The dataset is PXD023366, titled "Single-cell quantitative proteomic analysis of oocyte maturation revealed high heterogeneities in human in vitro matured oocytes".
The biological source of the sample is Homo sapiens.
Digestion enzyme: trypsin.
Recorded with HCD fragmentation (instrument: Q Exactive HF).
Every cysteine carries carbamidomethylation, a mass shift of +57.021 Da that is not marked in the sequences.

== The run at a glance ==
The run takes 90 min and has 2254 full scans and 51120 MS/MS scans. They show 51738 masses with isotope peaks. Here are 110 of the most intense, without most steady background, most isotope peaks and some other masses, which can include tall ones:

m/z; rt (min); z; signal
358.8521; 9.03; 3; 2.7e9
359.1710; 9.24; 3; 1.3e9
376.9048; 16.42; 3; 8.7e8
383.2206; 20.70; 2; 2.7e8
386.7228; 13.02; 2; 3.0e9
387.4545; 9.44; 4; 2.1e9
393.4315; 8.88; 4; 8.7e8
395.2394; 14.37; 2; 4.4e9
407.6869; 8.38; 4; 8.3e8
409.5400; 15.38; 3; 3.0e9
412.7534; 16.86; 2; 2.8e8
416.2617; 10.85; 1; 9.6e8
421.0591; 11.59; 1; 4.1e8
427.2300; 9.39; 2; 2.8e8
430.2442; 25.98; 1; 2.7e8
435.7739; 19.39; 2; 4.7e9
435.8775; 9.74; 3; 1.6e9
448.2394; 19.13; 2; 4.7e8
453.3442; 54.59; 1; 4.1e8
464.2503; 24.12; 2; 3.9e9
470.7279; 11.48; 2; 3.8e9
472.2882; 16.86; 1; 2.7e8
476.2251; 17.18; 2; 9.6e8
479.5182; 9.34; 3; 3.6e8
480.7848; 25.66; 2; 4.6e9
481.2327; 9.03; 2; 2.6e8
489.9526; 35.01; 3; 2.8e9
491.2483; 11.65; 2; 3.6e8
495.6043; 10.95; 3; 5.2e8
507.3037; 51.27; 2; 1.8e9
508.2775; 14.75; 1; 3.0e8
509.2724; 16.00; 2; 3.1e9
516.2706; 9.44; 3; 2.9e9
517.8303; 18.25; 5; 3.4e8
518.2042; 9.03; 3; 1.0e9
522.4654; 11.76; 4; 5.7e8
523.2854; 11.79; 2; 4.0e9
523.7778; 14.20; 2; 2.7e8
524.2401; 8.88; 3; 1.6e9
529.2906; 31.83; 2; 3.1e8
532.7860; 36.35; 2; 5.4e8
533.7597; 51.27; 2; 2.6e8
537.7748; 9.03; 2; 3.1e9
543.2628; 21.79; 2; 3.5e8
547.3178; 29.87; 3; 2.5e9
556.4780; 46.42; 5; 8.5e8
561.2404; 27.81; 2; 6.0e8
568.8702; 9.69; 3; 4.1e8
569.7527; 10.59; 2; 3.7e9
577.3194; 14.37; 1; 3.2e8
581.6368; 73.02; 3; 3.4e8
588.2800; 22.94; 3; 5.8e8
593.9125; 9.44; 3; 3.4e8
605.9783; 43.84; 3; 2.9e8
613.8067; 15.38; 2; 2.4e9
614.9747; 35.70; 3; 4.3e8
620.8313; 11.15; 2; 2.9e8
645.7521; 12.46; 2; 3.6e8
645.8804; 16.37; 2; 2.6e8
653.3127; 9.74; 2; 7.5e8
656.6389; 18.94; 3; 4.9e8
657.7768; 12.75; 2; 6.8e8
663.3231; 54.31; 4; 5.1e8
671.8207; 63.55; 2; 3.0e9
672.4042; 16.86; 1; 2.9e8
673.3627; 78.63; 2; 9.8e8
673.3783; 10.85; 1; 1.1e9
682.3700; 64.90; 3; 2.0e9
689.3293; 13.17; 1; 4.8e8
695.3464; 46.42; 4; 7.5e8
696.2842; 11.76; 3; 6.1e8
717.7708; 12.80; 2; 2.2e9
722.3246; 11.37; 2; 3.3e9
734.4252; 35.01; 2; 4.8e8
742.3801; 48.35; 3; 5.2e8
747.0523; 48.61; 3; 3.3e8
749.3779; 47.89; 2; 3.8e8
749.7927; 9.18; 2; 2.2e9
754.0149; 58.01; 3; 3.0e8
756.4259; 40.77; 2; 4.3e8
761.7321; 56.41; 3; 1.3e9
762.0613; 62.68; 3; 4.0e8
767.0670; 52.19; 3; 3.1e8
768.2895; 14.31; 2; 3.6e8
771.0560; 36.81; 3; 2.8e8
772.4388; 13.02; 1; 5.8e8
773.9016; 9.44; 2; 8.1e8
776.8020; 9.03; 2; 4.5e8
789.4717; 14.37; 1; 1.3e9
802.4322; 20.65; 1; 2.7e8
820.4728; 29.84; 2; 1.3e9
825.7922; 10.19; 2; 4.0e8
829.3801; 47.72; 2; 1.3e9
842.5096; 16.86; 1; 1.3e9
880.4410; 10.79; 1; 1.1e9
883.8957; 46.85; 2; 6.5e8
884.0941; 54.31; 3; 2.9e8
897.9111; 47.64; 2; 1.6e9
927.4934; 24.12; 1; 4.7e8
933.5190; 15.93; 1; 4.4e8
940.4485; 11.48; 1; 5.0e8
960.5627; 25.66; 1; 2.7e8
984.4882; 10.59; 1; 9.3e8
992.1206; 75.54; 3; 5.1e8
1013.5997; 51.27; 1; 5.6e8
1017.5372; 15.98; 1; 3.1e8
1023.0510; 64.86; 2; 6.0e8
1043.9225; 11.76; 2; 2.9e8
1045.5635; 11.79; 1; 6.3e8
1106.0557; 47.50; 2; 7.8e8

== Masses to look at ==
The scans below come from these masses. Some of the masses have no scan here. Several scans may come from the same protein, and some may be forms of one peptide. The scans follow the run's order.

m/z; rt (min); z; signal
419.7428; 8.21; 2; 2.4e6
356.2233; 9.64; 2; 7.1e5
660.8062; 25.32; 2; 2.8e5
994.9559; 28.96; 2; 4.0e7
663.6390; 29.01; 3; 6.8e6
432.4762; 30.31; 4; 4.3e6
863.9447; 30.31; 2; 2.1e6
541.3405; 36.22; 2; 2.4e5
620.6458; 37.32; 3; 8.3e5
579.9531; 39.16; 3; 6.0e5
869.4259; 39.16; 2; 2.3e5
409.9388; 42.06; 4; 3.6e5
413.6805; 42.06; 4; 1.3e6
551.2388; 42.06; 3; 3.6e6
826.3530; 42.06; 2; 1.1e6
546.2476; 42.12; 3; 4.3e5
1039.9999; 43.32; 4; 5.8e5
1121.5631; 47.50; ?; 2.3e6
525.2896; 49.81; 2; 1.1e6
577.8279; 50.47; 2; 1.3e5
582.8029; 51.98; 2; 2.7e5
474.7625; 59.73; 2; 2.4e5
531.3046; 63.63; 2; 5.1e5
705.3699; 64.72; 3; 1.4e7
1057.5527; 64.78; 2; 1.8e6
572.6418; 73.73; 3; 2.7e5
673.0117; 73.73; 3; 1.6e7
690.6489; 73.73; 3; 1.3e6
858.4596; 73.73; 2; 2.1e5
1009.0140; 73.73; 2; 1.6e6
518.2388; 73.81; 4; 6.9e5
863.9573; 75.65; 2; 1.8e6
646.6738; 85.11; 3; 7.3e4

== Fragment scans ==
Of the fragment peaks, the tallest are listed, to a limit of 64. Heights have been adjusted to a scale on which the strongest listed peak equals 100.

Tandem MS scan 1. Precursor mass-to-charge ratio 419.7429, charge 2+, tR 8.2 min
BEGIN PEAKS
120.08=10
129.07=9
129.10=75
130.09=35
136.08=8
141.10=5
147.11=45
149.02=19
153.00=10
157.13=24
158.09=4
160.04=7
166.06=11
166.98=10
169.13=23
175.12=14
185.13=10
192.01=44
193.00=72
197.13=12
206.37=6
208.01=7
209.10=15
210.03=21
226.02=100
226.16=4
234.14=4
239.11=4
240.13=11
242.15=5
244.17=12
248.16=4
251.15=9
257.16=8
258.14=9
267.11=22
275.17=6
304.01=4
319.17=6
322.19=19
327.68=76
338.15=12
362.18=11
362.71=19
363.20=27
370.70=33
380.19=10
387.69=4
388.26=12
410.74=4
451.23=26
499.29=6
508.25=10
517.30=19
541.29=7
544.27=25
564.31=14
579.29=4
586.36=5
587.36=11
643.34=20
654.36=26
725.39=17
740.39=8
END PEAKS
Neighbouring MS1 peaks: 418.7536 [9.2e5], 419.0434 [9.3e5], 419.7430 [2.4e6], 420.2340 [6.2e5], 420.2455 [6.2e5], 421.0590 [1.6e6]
Candidate sequences: {"LAHELQK": "secure"}
Source protein: NACHT, LRR and PYD domains-containing protein 2 (NLRP2, Q9NX02)
Assigned peaks: 129.10 [y1-H2O], 130.09 [y1-NH3], 147.11 [y1], 157.13 [a2], 185.13 [b2], 257.16 [y2-H2O], 258.14 [y2-NH3], 275.17 [y2], 319.17 [y5-NH3^2], 322.19 [b3], 327.68 [y5^2], 338.15 [AHE internal], 362.18 [HEL-H2O internal], 363.20 [y6^2], 380.19 [HEL internal], 388.26 [y3], 451.23 [b4], 499.29 [y4-H2O], 508.25 [HELQ internal], 517.30 [y4], 564.31 [b5], 654.36 [y5], 725.39 [y6]

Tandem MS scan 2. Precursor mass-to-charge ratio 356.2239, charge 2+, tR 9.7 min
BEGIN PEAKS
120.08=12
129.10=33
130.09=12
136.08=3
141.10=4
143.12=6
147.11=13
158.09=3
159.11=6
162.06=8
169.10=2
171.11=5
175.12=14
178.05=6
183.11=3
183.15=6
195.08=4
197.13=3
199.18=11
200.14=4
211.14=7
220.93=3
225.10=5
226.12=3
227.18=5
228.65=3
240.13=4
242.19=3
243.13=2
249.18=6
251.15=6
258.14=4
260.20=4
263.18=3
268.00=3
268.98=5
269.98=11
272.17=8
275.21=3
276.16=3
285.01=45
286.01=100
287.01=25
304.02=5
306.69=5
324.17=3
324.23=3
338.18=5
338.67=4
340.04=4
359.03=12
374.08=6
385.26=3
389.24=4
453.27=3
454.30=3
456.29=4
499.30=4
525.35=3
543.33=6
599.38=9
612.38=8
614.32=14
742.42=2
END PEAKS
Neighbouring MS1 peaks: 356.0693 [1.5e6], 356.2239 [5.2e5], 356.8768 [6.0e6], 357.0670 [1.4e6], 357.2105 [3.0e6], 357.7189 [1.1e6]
Candidate sequences: {"VASPPIK": "probable"}
Source protein: Amidophosphoribosyltransferase (PPAT, Q06203)
Assigned peaks: 129.10 [y1-H2O], 130.09 [y1-NH3], 143.12 [a2], 147.11 [y1], 171.11 [b2], 240.13 [b3-H2O], 242.19 [y2-H2O], 258.14 [b3], 260.20 [y2], 454.30 [y4]

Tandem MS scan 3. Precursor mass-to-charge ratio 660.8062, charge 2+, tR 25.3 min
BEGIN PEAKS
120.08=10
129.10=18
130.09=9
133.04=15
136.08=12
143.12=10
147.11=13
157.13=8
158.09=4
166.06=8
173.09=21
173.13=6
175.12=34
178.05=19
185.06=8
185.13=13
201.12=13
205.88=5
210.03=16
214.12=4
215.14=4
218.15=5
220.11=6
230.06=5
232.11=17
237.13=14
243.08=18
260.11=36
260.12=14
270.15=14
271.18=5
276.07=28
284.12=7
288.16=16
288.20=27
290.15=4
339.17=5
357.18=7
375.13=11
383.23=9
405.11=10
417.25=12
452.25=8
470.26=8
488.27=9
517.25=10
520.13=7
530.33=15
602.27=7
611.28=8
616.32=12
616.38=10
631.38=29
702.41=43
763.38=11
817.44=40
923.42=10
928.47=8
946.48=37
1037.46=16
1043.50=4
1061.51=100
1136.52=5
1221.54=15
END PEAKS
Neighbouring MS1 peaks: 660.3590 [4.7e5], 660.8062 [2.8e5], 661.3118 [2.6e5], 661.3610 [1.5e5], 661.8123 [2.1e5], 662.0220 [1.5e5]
Candidate sequences: {"VCDEDATLELR": "secure"}
Source protein: Glucosamine-6-phosphate deaminase 2 (GNPDA2, Q8TDQ7)
Assigned peaks: 133.04 [imm. C(cam)], 158.09 [y1-NH3], 173.09 [AT internal], 175.12 [y1], 215.14 [TL internal], 232.11 [a2], 260.11 [b2], 271.18 [y2-NH3], 276.07 [CD internal], 288.20 [y2], 375.13 [b3], 405.11 [CDE internal], 417.25 [y3], 520.13 [CDED internal], 530.33 [y4], 602.27 [y10-H2O^2], 611.28 [y10^2], 631.38 [y5], 702.41 [y6], 817.44 [y7], 928.47 [y8-H2O], 946.48 [y8], 1043.50 [y9-H2O], 1061.51 [y9], 1221.54 [y10]

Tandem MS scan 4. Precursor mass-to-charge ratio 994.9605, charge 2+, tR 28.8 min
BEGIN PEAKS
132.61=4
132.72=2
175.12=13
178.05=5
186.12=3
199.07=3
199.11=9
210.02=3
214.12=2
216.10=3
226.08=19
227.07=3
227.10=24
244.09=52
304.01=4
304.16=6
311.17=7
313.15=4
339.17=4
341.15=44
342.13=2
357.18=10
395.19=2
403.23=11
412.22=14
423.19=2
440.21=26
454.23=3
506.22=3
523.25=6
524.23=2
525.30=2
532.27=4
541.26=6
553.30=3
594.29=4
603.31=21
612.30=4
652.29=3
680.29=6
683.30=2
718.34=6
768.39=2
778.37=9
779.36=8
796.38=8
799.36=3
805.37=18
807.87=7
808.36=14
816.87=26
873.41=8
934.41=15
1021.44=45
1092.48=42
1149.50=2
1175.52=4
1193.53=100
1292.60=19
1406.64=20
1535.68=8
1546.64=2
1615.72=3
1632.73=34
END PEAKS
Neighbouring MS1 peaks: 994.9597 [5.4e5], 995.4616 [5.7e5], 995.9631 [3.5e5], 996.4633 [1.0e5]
Candidate sequences: {"ENLPENVTASESDAEVER": "secure"}
Source protein: NACHT, LRR and PYD domains-containing protein 2 (NLRP2, Q9NX02)
Assigned peaks: 175.12 [y1], 186.12 [NV-CO internal], 199.11 [PE-CO internal], 214.12 [NV internal], 216.10 [a2], 226.08 [b2-H2O], 227.07 [b2-NH3], 227.10 [PE internal], 244.09 [b2], 304.16 [y2], 339.17 [b3-H2O], 341.15 [PEN internal], 357.18 [b3], 403.23 [y3], 440.21 [PENV internal], 454.23 [b4], 532.27 [y4], 541.26 [PENVT internal], 603.31 [y5], 612.30 [PENVTA internal], 680.29 [b6-NH3], 718.34 [y6], 768.39 [a7], 778.37 [b7-H2O], 779.36 [b7-NH3], 796.38 [b7], 805.37 [y7], 807.87 [y15-H2O^2], 808.36 [y15-NH3^2], 816.87 [y15^2], 873.41 [y16^2], 934.41 [y8], 1021.44 [y9], 1092.48 [y10], 1175.52 [y11-H2O], 1193.53 [y11], 1292.60 [y12], 1406.64 [y13], 1535.68 [y14], 1615.72 [y15-NH3], 1632.73 [y15]

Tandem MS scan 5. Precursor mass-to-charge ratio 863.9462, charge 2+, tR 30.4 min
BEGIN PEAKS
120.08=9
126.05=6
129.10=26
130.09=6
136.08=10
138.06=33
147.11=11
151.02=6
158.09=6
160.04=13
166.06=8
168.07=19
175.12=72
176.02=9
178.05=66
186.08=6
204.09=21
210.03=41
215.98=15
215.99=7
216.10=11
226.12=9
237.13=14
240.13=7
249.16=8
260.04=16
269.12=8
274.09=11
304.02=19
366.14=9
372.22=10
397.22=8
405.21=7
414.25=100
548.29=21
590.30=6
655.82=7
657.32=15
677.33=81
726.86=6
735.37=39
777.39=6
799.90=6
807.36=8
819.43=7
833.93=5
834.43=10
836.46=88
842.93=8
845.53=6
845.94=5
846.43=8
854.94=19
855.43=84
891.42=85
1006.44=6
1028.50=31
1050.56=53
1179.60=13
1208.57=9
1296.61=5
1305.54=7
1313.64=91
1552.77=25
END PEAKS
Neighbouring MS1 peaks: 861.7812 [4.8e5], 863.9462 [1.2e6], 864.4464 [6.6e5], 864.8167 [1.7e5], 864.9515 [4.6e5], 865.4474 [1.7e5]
Candidate sequences: {"KERPPLDVDEMLER": "secure"}
Source protein: NACHT, LRR and PYD domains-containing protein 2 (NLRP2, Q9NX02)
Assigned peaks: 158.09 [y1-NH3], 175.12 [y1], 240.13 [b2-H2O], 397.22 [b3-NH3], 414.25 [b3], 548.29 [y4], 590.30 [b10^2], 655.82 [b11^2], 657.32 [y11^2], 677.33 [y5], 726.86 [y12-NH3^2], 735.37 [y12^2], 799.90 [y13^2], 819.43 [b7-NH3], 836.46 [b7], 854.94 [parent-H2O^2], 855.43 [parent-NH3^2], 891.42 [y7], 1050.56 [b9], 1179.60 [b10], 1296.61 [y11-NH3], 1313.64 [y11], 1552.77 [b13]

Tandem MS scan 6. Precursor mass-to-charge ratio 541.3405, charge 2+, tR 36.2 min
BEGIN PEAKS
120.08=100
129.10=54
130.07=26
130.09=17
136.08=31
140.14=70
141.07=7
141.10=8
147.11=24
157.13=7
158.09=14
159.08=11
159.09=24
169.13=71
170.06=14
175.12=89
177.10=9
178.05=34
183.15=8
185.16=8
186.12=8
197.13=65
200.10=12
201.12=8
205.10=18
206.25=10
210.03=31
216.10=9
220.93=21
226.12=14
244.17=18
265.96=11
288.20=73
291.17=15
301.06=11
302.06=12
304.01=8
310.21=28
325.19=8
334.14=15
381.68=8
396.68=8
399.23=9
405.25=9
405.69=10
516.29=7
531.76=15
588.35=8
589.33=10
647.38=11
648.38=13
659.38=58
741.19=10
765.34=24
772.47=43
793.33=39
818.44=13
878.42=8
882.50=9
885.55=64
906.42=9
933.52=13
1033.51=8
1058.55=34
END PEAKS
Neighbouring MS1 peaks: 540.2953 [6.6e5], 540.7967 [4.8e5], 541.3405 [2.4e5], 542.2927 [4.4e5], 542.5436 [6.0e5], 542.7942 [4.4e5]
Candidate sequences: {"PVLLGSLLNR": "favoured"}
Source protein: NACHT, LRR and PYD domains-containing protein 2 (NLRP2, Q9NX02), if the peptide is right
Assigned peaks: 158.09 [y1-NH3], 169.13 [a2], 175.12 [y1], 197.13 [b2], 310.21 [b3], 659.38 [y6], 772.47 [y7], 885.55 [y8]

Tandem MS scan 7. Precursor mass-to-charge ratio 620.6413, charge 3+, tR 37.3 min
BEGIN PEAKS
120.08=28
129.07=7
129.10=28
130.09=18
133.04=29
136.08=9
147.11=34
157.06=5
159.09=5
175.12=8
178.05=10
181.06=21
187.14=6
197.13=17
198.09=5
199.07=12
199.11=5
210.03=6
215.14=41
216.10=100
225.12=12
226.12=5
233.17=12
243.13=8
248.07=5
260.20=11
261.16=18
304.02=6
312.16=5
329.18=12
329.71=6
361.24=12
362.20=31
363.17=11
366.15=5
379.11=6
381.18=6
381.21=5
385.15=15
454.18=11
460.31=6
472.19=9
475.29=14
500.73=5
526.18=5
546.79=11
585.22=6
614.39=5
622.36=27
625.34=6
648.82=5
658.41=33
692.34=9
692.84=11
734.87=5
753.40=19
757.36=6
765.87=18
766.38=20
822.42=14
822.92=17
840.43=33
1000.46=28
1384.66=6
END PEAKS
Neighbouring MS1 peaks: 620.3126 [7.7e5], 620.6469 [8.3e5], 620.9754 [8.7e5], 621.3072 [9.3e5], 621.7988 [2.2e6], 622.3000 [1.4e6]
Candidate sequences: unassigned

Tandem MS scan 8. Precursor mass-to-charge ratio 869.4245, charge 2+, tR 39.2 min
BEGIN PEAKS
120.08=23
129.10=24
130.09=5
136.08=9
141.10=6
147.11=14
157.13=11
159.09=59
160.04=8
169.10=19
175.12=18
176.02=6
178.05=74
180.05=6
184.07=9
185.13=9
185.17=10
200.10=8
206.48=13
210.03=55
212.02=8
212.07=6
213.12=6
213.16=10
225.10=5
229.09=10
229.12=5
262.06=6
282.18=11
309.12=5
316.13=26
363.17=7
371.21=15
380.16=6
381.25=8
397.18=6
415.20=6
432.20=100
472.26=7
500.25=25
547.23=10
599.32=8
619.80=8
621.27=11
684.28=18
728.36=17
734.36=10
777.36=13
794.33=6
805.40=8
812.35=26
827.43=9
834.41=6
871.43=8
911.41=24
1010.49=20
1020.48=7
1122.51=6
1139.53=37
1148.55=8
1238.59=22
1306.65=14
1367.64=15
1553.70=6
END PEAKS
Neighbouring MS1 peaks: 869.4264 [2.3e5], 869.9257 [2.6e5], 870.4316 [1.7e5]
Candidate sequences: {"ALWEVEVVQHDPCR": "secure"}
Source protein: Inositol 1,4,5-trisphosphate-gated calcium channel ITPR1 (ITPR1, Q14643)
Assigned peaks: 157.13 [a2], 159.09 [imm. W], 175.12 [y1], 185.13 [b2], 229.12 [EV internal], 316.13 [WE internal], 371.21 [b3], 415.20 [WEV internal], 432.20 [y3], 472.26 [a4], 500.25 [b4], 547.23 [y4], 599.32 [b5], 619.80 [y10^2], 684.28 [y5], 728.36 [b6], 777.36 [y12^2], 794.33 [y6-H2O], 812.35 [y6], 827.43 [b7], 911.41 [y7], 1010.49 [y8], 1122.51 [y9-NH3], 1139.53 [y9], 1238.59 [y10], 1306.65 [b11], 1367.64 [y11]

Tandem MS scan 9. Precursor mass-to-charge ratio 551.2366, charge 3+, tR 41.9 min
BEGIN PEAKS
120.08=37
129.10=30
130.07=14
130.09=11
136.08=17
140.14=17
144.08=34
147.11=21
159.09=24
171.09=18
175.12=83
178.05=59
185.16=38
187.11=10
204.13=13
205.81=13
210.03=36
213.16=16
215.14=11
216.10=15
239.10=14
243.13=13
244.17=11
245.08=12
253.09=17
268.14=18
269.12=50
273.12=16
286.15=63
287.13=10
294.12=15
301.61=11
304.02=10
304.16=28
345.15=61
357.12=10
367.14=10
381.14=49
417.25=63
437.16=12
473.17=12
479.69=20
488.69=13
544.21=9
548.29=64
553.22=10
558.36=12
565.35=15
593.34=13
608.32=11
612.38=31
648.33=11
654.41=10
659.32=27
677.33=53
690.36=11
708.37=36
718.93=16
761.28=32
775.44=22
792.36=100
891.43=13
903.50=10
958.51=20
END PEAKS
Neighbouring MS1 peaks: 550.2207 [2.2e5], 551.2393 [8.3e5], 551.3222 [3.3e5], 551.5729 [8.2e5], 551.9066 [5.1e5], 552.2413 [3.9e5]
Compared with scan 5, the neutral mass is about 75.19 Da lighter. Shared peaks include that scan's y1, y4, y5 and y7. Moved by the same mass: that scan's b7 to 761.28 (b6 here).
Candidate sequences: {"ERPPLDVDEMLER plus an iron(III) ion in place of three protons (+52.911 Da), site not determined": "probable"}
Source protein: NACHT, LRR and PYD domains-containing protein 2 (NLRP2, Q9NX02)
Assigned peaks: 175.12 [y1], 215.14 [LE-CO internal], 243.13 [LE internal], 245.08 [DE internal], 268.14 [b2-H2O], 269.12 [b2-NH3], 286.15 [b2], 287.13 [y2-NH3], 304.16 [y2], 381.14 [b6^2], 417.25 [y3], 548.29 [y4], 565.35 [a5], 593.34 [b5], 659.32 [y5-H2O], 677.33 [y5], 761.28 [b6], 792.36 [y6], 891.43 [y7]

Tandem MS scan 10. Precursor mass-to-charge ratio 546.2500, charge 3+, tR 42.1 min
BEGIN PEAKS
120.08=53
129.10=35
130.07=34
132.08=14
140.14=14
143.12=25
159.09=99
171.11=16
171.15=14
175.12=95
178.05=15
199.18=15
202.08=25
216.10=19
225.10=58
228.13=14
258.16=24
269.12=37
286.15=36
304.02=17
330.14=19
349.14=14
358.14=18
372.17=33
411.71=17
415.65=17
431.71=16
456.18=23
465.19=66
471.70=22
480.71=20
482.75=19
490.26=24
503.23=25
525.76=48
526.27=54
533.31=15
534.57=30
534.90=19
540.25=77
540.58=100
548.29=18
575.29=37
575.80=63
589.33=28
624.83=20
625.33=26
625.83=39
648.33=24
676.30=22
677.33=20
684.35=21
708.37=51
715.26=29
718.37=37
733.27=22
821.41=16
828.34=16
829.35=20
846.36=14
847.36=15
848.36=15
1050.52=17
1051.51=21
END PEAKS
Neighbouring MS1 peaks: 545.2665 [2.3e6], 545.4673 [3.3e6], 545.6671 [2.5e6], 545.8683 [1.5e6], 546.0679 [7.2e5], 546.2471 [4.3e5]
Compared with scan 9, this peptide measures about 14.96 Da lighter. The peaks in common include scan 9's b2, y1, y4 and y5.
Candidate sequences: {"ERPPLDVDEMLER with a calcium ion in place of two protons (+37.947 Da); the site is not settled": "probable"}
Source protein: NACHT, LRR and PYD domains-containing protein 2 (NLRP2, Q9NX02)
Assigned peaks: 175.12 [y1], 258.16 [a2], 269.12 [b2-NH3], 286.15 [b2], 415.65 [y6^2], 456.18 [y7-H2O^2], 465.19 [y7^2], 471.70 [b8-H2O^2], 480.71 [b8^2], 503.23 [y12^3], 540.25 [parent-H2O^3], 540.58 [parent-NH3^3], 548.29 [y4], 676.30 [y11^2], 677.33 [y5], 708.37 [b6]

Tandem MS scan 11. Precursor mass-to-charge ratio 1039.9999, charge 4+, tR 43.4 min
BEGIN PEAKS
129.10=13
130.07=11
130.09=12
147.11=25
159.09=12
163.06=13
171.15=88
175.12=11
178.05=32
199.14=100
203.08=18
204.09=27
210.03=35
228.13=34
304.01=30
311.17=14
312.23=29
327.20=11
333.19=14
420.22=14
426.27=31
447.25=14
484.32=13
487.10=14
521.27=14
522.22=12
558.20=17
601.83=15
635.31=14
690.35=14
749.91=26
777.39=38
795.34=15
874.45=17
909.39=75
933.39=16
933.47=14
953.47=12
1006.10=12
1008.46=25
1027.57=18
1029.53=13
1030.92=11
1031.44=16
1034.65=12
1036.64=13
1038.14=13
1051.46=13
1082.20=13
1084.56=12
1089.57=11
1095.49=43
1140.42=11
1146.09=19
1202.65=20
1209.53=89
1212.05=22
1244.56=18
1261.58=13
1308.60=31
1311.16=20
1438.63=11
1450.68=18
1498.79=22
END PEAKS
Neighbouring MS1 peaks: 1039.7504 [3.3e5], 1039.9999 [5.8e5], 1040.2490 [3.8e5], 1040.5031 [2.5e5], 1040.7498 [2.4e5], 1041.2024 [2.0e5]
Candidate sequences: {"VVLNPVN(+0.98)AGQPLHASSHQLVDNPGCNEVNSVNCNTSWK": "uncertain", "VVLNPVNAGQPLHASSHQLVDNPGCNEVNSVNCNTSWK selected as M+1": "outside chance"}
Either deamidation, or the instrument picked a heavier isotope.
Source protein: Inositol 1,4,5-trisphosphate-gated calcium channel ITPR1 (ITPR1, Q14643), if the peptide is right
Assigned peaks, taking the likeliest candidate: 129.10 [y1-H2O], 130.09 [y1-NH3], 147.11 [y1], 159.09 [imm. W], 171.15 [a2], 199.14 [b2], 228.13 [LN internal], 311.17 [NPV internal], 312.23 [b3], 327.20 [VLN internal], 333.19 [y2], 420.22 [y3], 426.27 [b4], 521.27 [y4], 558.20 [PGCNE internal], 635.31 [y5], 749.91 [b15^2], 795.34 [y6], 909.39 [y7], 933.39 [y16^2], 1008.46 [y8], 1089.57 [b21^2], 1095.49 [y9], 1209.53 [y10], 1244.56 [y34^3], 1308.60 [y11], 1498.79 [b15]

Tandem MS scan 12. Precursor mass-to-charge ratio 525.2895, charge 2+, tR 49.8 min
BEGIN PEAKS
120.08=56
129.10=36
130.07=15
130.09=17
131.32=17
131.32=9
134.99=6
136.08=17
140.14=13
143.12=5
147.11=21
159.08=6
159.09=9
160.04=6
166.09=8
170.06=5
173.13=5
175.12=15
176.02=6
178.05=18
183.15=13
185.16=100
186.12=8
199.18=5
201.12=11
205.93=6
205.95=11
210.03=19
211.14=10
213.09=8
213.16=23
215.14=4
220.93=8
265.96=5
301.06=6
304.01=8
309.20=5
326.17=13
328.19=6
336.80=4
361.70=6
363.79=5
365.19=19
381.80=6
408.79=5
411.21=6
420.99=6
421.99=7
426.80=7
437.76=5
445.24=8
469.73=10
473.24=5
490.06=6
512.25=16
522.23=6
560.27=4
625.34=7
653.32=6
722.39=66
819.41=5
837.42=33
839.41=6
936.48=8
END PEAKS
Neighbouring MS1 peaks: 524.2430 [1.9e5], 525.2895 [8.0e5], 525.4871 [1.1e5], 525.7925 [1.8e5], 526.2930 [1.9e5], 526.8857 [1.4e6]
Candidate sequences: {"LVDPLFSMK": "secure"}
Source protein: Glucosamine-6-phosphate deaminase 2 (GNPDA2, Q8TDQ7)
Assigned peaks: 120.08 [imm. F], 129.10 [y1-H2O], 130.09 [y1-NH3], 147.11 [y1], 183.15 [PL-CO internal], 185.16 [a2], 211.14 [PL internal], 213.09 [DP internal], 213.16 [b2], 326.17 [DPL internal], 328.19 [b3], 361.70 [y6^2], 365.19 [y3], 445.24 [PLFS internal], 473.24 [DPLF internal], 512.25 [y4], 625.34 [y5], 722.39 [y6], 819.41 [y7-H2O], 837.42 [y7], 936.48 [y8]

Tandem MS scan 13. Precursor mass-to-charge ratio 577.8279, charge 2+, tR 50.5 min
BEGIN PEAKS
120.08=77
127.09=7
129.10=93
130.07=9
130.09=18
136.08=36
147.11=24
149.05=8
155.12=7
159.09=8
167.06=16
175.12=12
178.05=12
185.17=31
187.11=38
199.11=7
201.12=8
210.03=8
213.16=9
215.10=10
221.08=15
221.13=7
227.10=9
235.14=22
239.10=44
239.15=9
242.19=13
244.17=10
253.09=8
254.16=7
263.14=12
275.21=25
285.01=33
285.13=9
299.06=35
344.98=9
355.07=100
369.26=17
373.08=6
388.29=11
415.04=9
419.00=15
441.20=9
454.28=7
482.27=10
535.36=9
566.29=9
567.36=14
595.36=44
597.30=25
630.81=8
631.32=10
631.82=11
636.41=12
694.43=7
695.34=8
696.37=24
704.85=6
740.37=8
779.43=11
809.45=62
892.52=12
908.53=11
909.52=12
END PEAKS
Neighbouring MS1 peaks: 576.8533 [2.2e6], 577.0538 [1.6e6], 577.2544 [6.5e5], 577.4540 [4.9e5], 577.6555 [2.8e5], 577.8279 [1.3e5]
Candidate sequences: {"VYLYEGLLGK": "probable"}
Source protein: Isoform 2 of MAP kinase-activating death domain protein (MADD, Q8WXG6-2) (or a close relative)
Assigned peaks: 129.10 [y1-H2O], 130.09 [y1-NH3], 136.08 [imm. Y], 147.11 [y1], 187.11 [y2-NH3], 235.14 [a2], 244.17 [y5^2], 263.14 [b2], 779.43 [y7], 892.52 [y8]

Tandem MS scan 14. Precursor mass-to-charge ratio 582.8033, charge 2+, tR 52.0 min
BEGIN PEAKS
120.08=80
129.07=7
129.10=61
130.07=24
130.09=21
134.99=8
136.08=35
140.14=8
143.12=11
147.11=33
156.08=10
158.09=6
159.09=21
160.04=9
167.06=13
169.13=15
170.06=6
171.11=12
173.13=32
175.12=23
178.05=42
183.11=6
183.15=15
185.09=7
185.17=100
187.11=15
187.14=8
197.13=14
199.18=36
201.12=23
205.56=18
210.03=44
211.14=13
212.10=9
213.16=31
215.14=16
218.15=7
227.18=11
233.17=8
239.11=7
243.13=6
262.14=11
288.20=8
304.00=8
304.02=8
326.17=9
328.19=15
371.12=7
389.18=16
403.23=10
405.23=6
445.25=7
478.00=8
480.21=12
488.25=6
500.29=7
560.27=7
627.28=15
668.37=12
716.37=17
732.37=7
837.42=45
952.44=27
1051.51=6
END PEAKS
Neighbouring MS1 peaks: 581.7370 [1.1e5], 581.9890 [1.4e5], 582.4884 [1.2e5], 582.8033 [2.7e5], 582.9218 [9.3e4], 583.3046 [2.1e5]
Against scan 12, this peptide measures about 115.03 Da heavier. Shared peaks include that scan's b2 and b3. Shifted by that mass: that scan's y1 to 262.14 (y2 here), y3 to 480.21 (y4 here), y4 to 627.28 (y5 here), y6 to 837.42 (y7 here), y7 to 952.44 (y8 here).
Candidate sequences: {"LVDPLFSMKD": "secure"}
Source protein: Glucosamine-6-phosphate deaminase 2 (GNPDA2, Q8TDQ7)
Assigned peaks: 120.08 [imm. F], 185.17 [a2], 213.16 [b2], 262.14 [y2], 326.17 [DPL internal], 328.19 [b3], 445.25 [PLFS internal], 480.21 [y4], 627.28 [y5], 837.42 [y7], 952.44 [y8], 1051.51 [y9]

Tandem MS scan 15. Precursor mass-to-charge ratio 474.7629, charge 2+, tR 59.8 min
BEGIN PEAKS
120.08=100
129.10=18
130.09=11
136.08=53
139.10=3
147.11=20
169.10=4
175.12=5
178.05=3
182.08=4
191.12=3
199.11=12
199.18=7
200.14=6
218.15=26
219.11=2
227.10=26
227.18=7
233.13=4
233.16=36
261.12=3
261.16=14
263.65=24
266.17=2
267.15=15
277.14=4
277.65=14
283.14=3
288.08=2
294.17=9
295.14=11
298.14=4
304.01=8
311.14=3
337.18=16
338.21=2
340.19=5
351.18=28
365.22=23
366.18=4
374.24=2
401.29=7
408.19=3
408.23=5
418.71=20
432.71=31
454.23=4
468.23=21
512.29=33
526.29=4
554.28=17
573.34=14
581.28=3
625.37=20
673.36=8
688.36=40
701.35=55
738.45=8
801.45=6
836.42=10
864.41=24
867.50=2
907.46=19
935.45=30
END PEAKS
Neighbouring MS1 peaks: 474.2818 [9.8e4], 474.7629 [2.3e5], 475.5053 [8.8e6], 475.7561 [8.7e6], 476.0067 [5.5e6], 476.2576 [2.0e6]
Candidate sequences: {"FLDGDILR": "favoured"}
Source protein: NACHT, LRR and PYD domains-containing protein 2 (NLRP2, Q9NX02) (or a close relative), if the peptide is right
Assigned peaks: 120.08 [imm. F], 175.12 [y1], 233.16 [a2], 261.16 [b2], 288.08 [DGD internal], 401.29 [y3], 573.34 [y5], 688.36 [y6], 801.45 [y7]

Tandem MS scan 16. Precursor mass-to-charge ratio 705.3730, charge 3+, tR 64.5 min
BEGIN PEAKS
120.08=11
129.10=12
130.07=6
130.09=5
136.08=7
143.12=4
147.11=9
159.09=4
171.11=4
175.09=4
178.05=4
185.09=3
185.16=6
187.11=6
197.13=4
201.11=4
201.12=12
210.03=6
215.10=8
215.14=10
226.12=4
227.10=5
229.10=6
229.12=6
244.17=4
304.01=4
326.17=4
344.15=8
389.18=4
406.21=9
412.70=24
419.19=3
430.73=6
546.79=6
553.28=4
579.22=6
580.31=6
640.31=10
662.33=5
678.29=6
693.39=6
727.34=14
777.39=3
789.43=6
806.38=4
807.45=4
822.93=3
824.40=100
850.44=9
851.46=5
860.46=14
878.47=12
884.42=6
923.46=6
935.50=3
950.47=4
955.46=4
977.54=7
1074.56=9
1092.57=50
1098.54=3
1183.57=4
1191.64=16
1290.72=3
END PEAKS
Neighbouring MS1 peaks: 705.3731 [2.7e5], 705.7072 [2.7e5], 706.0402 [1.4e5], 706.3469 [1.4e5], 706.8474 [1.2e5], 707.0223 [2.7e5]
Candidate sequences: {"EISLHLNAVDVVPSSFCVK": "secure"}
Source protein: NACHT, LRR and PYD domains-containing protein 2 (NLRP2, Q9NX02)
Assigned peaks: 120.08 [imm. F], 129.10 [y1-H2O], 130.09 [y1-NH3], 143.12 [AV-CO internal], 147.11 [y1], 171.11 [AV internal], 185.09 [PS internal], 187.11 [VD-CO internal], 197.13 [VP internal], 201.12 [IS internal], 215.10 [VD internal], 215.14 [a2], 389.18 [y3-NH3], 406.21 [y3], 412.70 [y7^2], 419.19 [PSSF internal], 430.73 [b8-H2O^2], 546.79 [b10^2], 553.28 [y4], 579.22 [PSSFC internal], 580.31 [b5], 640.31 [y5], 678.29 [PSSFCV internal], 693.39 [b6], 727.34 [y6], 789.43 [b7-H2O], 806.38 [y7-H2O], 824.40 [y7], 860.46 [b8-H2O], 878.47 [b8], 923.46 [y8], 977.54 [b9], 1074.56 [b10-H2O], 1092.57 [b10], 1191.64 [b11]

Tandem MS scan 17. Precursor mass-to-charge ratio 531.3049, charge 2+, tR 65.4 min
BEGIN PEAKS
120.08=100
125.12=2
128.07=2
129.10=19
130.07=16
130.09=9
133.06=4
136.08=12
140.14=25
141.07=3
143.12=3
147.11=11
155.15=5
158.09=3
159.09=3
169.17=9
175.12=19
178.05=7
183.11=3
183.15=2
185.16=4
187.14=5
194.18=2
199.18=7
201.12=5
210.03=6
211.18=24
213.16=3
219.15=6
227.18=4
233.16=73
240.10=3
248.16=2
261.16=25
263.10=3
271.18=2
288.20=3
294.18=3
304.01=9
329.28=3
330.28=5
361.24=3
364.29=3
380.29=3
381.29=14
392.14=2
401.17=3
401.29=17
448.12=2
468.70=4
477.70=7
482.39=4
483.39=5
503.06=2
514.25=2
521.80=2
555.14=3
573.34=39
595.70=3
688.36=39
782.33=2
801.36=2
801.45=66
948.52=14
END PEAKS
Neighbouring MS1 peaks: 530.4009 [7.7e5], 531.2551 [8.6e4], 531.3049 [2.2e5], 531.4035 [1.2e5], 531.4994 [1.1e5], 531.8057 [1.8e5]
Candidate sequences: {"LFLDGDILR": "secure"}
Source protein: NACHT, LRR and PYD domains-containing protein 2 (NLRP2, Q9NX02) (or a close relative)
Assigned peaks: 120.08 [imm. F], 158.09 [y1-NH3], 175.12 [y1], 199.18 [IL-CO internal], 227.18 [IL internal], 233.16 [a2], 261.16 [b2], 271.18 [y2-NH3], 288.20 [y2], 401.17 [LDGD internal], 401.29 [y3], 573.34 [y5], 688.36 [y6], 801.45 [y7], 948.52 [y8]

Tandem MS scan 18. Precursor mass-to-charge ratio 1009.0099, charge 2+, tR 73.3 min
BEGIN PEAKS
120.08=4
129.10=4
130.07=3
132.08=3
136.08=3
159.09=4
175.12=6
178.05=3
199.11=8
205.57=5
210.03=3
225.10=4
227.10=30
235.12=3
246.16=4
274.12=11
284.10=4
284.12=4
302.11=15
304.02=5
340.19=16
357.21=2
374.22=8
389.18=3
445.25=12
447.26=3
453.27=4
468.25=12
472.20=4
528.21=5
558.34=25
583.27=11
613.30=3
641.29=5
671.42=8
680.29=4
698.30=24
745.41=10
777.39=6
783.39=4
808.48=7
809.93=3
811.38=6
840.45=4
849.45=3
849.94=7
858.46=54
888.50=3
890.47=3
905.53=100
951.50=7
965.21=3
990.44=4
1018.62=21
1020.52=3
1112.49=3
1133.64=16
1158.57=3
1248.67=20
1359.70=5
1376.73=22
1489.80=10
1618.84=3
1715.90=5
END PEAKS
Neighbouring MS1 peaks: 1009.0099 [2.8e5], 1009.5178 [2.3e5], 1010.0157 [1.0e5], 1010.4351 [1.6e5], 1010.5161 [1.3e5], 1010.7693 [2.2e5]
Candidate sequences: {"DWPELQDDIPHILAQAR": "secure"}
Source protein: NACHT, LRR and PYD domains-containing protein 2 (NLRP2, Q9NX02)
Assigned peaks: 159.09 [imm. W], 175.12 [y1], 199.11 [PE-CO internal], 227.10 [PE internal], 235.12 [PH internal], 246.16 [y2], 274.12 [a2], 284.10 [b2-H2O], 302.11 [b2], 340.19 [PEL internal], 374.22 [y3], 445.25 [y4], 453.27 [y8^2], 468.25 [PELQ internal], 472.20 [LQDD internal], 528.21 [b4], 558.34 [y5], 583.27 [PELQD internal], 613.30 [a5], 641.29 [b5], 671.42 [y6], 698.30 [PELQDD internal], 745.41 [y13^2], 808.48 [y7], 809.93 [y14^2], 849.45 [y15-H2O^2], 849.94 [y15-NH3^2], 858.46 [y15^2], 888.50 [y8-NH3], 905.53 [y8], 951.50 [y16^2], 1018.62 [y9], 1112.49 [b9], 1133.64 [y10], 1248.67 [y11], 1359.70 [y12-NH3], 1376.73 [y12], 1489.80 [y13], 1618.84 [y14], 1715.90 [y15]

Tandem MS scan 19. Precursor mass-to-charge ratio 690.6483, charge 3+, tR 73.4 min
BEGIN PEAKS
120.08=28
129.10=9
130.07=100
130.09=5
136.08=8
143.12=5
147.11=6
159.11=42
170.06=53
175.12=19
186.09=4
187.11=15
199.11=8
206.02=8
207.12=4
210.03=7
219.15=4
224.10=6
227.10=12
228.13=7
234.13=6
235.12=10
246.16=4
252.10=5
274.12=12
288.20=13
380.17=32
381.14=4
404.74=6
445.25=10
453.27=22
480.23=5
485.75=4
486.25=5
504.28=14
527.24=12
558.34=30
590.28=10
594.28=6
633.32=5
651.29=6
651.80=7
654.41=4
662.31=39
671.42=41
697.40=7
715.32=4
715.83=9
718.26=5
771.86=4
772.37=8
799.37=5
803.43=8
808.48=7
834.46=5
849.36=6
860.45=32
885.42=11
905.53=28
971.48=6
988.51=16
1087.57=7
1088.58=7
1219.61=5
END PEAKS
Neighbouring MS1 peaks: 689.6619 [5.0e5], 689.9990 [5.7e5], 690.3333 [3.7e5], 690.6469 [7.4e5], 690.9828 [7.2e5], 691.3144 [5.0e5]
Against scan 18, this peptide measures about 52.92 Da heavier. Shared peaks include that scan's y1, y2, y4, y5, y6, y7, y8 and y8^2. Shifted by that mass, divided by the ion's charge: that scan's y13^2 to 771.86.
Candidate sequences: {"DWPELQDDIPHILAQAR, carrying an iron(III) ion in place of three protons (+52.911 Da) at an undetermined site": "probable"}
Source protein: NACHT, LRR and PYD domains-containing protein 2 (NLRP2, Q9NX02)
Assigned peaks: 175.12 [y1], 246.16 [y2], 274.12 [a2], 404.74 [y7^2], 445.25 [y4], 453.27 [y8^2], 558.34 [y5], 590.28 [y15^3], 651.29 [y11^2], 651.80 [y11^2 iso1], 671.42 [y6], 715.32 [y12^2], 771.86 [y13^2], 772.37 [y13^2 iso1], 808.48 [y7], 905.53 [y8]

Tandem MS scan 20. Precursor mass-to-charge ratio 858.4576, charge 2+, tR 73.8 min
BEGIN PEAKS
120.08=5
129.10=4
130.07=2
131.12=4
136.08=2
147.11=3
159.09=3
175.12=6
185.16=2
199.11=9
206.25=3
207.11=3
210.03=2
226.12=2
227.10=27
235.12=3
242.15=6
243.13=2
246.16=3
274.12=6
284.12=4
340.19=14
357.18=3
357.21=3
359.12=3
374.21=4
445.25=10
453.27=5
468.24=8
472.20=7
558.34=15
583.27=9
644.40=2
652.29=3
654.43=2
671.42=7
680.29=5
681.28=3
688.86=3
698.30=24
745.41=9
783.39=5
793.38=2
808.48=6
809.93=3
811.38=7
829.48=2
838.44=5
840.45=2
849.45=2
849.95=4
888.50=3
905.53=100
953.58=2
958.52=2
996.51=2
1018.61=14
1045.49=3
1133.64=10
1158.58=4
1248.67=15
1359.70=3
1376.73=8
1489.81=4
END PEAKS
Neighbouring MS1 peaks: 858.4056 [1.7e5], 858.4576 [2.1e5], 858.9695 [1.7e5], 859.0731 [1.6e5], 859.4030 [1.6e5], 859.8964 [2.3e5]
Compared with scan 18, the neutral mass is about 301.10 Da lighter. The two peak together, so the shorter may have broken off the longer in the ion source. The peaks in common include scan 18's y8^2, y9, y10, y11, y12, y13, y13^2 and y14^2. Shifted by that mass: scan 18's b4 to 227.10 (b2 here), b5 to 340.19 (b3 here), b9 to 811.38 (b7 here).
Candidate sequences: {"PELQDDIPHILAQAR": "secure"}
Source protein: NACHT, LRR and PYD domains-containing protein 2 (NLRP2, Q9NX02)
Assigned peaks: 175.12 [y1], 199.11 [a2], 227.10 [b2], 235.12 [PH internal], 242.15 [LQ internal], 243.13 [EL internal], 246.16 [y2], 340.19 [b3], 357.18 [LQD internal], 359.12 [QDD internal], 374.21 [y3], 445.25 [y4], 453.27 [y8^2], 468.24 [b4], 472.20 [LQDD internal], 558.34 [y5], 583.27 [b5], 671.42 [y6], 680.29 [b6-H2O], 681.28 [b6-NH3], 688.86 [y12^2], 698.30 [b6], 745.41 [y13^2], 783.39 [a7], 793.38 [b7-H2O], 808.48 [y7], 809.93 [y14^2], 811.38 [b7], 849.45 [parent-H2O^2], 849.95 [parent-NH3^2], 888.50 [y8-NH3], 905.53 [y8], 1018.61 [y9], 1045.49 [b9], 1133.64 [y10], 1158.58 [b10], 1248.67 [y11], 1359.70 [y12-NH3], 1376.73 [y12], 1489.81 [y13]

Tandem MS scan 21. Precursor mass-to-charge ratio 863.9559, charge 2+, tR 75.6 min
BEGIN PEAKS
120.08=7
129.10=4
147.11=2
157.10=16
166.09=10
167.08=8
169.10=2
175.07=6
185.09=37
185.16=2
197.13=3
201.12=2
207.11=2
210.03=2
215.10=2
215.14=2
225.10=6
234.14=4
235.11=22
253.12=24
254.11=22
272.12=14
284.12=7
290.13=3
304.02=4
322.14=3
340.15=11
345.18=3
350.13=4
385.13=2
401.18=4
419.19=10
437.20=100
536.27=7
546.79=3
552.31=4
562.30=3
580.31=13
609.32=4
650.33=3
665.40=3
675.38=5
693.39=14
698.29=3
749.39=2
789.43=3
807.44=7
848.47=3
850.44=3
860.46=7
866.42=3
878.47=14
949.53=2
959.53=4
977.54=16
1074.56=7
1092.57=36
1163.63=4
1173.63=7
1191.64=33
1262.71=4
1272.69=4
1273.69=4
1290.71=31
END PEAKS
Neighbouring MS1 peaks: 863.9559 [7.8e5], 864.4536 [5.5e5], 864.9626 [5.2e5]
Relative to scan 16, this peptide measures about 387.20 Da lighter. The peaks in common include that scan's b5, b6, b8, b9, b10, b10^2 and b11. Shifted by that mass: scan 16's y5 to 253.12 (y2 here), y6 to 340.15 (y3 here), y7 to 437.20 (y4 here), y8 to 536.27 (y5 here).
Candidate sequences: {"EISLHLNAVDVVPSSF": "secure"}
Source protein: NACHT, LRR and PYD domains-containing protein 2 (NLRP2, Q9NX02)
Assigned peaks: 120.08 [imm. F], 157.10 [PS-CO internal], 166.09 [y1], 167.08 [PS-H2O internal], 175.07 [SS internal], 185.09 [PS internal], 197.13 [VP internal], 201.12 [IS internal], 215.10 [VD internal], 215.14 [a2], 235.11 [y2-H2O], 253.12 [y2], 254.11 [PSS-H2O internal], 272.12 [PSS internal], 322.14 [y3-H2O], 340.15 [y3], 419.19 [y4-H2O], 437.20 [y4], 536.27 [y5], 546.79 [b10^2], 552.31 [a5], 562.30 [b5-H2O], 580.31 [b5], 665.40 [a6], 675.38 [b6-H2O], 693.39 [b6], 789.43 [b7-H2O], 807.44 [b7], 860.46 [b8-H2O], 878.47 [b8], 959.53 [b9-H2O], 977.54 [b9], 1074.56 [b10-H2O], 1092.57 [b10], 1173.63 [b11-H2O], 1191.64 [b11], 1262.71 [a12], 1272.69 [b12-H2O], 1273.69 [b12-NH3], 1290.71 [b12]

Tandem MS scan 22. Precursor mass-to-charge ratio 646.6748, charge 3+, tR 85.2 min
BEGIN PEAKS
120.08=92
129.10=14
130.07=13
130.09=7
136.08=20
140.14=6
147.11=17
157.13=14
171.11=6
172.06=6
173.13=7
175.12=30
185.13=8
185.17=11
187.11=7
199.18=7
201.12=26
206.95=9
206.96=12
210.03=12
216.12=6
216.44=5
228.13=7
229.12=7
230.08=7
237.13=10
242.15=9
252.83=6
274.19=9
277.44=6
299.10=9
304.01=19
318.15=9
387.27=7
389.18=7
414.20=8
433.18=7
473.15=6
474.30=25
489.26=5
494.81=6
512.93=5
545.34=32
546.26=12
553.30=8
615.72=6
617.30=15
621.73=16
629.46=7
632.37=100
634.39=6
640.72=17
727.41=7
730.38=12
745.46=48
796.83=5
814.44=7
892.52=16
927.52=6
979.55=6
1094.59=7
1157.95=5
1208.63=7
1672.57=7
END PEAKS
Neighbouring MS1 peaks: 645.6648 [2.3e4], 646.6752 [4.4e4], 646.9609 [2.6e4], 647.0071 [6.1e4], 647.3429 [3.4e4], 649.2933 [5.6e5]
Candidate sequences: {"DLM(+15.99)GLAINDSFLSASLVR": "secure"}
Source protein: NACHT, LRR and PYD domains-containing protein 2 (NLRP2, Q9NX02)
Assigned peaks: 120.08 [imm. F], 157.13 [LA-CO internal], 171.11 [GL internal], 175.12 [y1], 185.13 [LA internal], 201.12 [a2], 228.13 [IN internal], 229.12 [b2], 230.08 [ND internal], 242.15 [GLA internal], 274.19 [y2], 318.15 [LM(+15.99)G internal], 387.27 [y3], 389.18 [M(+15.99)GLA internal], 414.20 [AIND internal], 433.18 [b4], 474.30 [y4], 545.34 [y5], 546.26 [b5], 553.30 [b6-CH4SO], 617.30 [b6], 632.37 [y6], 730.38 [b7], 745.46 [y7], 892.52 [y8], 979.55 [y9], 1094.59 [y10], 1208.63 [y11]

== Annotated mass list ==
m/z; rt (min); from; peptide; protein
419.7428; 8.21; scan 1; LAHELQK; NLRP2
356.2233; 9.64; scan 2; VASPPIK; PPAT
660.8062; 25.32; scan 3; VCDEDATLELR; GNPDA2
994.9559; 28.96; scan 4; ENLPENVTASESDAEVER; NLRP2
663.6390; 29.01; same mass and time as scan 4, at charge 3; ENLPENVTASESDAEVER; NLRP2
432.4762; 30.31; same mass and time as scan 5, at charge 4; KERPPLDVDEMLER; NLRP2
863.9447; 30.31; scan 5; KERPPLDVDEMLER; NLRP2
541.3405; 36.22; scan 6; PVLLGSLLNR (uncertain); NLRP2, if the peptide is right
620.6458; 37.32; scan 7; no label; -
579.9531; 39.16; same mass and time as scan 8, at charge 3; ALWEVEVVQHDPCR; ITPR1
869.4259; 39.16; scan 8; ALWEVEVVQHDPCR; ITPR1
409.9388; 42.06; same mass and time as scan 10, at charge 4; ERPPLDVDEMLER + a calcium ion in place of two protons (+37.947 Da) (site open); NLRP2
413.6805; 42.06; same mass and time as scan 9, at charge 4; ERPPLDVDEMLER with an iron(III) ion in place of three protons (+52.911 Da) (unlocalised); NLRP2
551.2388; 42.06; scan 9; ERPPLDVDEMLER + an iron(III) ion in place of three protons (+52.911 Da) (site open); NLRP2
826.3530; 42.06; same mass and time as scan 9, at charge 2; ERPPLDVDEMLER with an iron(III) ion in place of three protons (+52.911 Da); the site is not settled; NLRP2
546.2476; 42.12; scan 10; ERPPLDVDEMLER, carrying a calcium ion in place of two protons (+37.947 Da) at an undetermined site; NLRP2
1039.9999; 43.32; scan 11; VVLNPVN(+0.98)AGQPLHASSHQLVDNPGCNEVNSVNCNTSWK (only a guess); ITPR1, if the peptide is right
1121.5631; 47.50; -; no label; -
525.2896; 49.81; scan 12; LVDPLFSMK; GNPDA2
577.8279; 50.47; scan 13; VYLYEGLLGK; MADD (or a close relative)
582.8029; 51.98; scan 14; LVDPLFSMKD; GNPDA2
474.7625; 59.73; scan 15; FLDGDILR (uncertain); NLRP2 (or a close relative), if the peptide is right
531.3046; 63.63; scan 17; LFLDGDILR; NLRP2 (or a close relative)
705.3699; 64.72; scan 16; EISLHLNAVDVVPSSFCVK; NLRP2
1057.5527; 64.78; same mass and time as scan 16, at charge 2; EISLHLNAVDVVPSSFCVK; NLRP2
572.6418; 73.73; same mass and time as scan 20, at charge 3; PELQDDIPHILAQAR; NLRP2
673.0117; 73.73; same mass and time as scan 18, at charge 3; DWPELQDDIPHILAQAR; NLRP2
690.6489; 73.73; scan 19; DWPELQDDIPHILAQAR with an iron(III) ion in place of three protons (+52.911 Da) (unlocalised); NLRP2
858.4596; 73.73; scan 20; PELQDDIPHILAQAR; NLRP2
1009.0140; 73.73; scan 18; DWPELQDDIPHILAQAR; NLRP2
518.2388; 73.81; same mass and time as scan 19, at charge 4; DWPELQDDIPHILAQAR + an iron(III) ion in place of three protons (+52.911 Da) (site open); NLRP2
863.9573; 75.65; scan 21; EISLHLNAVDVVPSSF; NLRP2
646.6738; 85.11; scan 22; DLM(+15.99)GLAINDSFLSASLVR; NLRP2

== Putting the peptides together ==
- Scans 1, 4, 5, 9, 10, 16, 17, 18, 19, 20, 21 and 22: 10 peptides of NACHT, LRR and PYD domains-containing protein 2 (NLRP2, Q9NX02). These scans cover residues 35-41, 113-126, 265-281, 482-490, 627-645, 660-677 and 700-717 of its 1062 residues. 1 of the peptides could also come from a close relative. Scans 6 and 15 may belong here too.
- Scans 3, 12 and 14: 3 peptides of Glucosamine-6-phosphate deaminase 2 (GNPDA2, Q8TDQ7). These scans cover residues 238-248 and 265-274 of its 276 residues.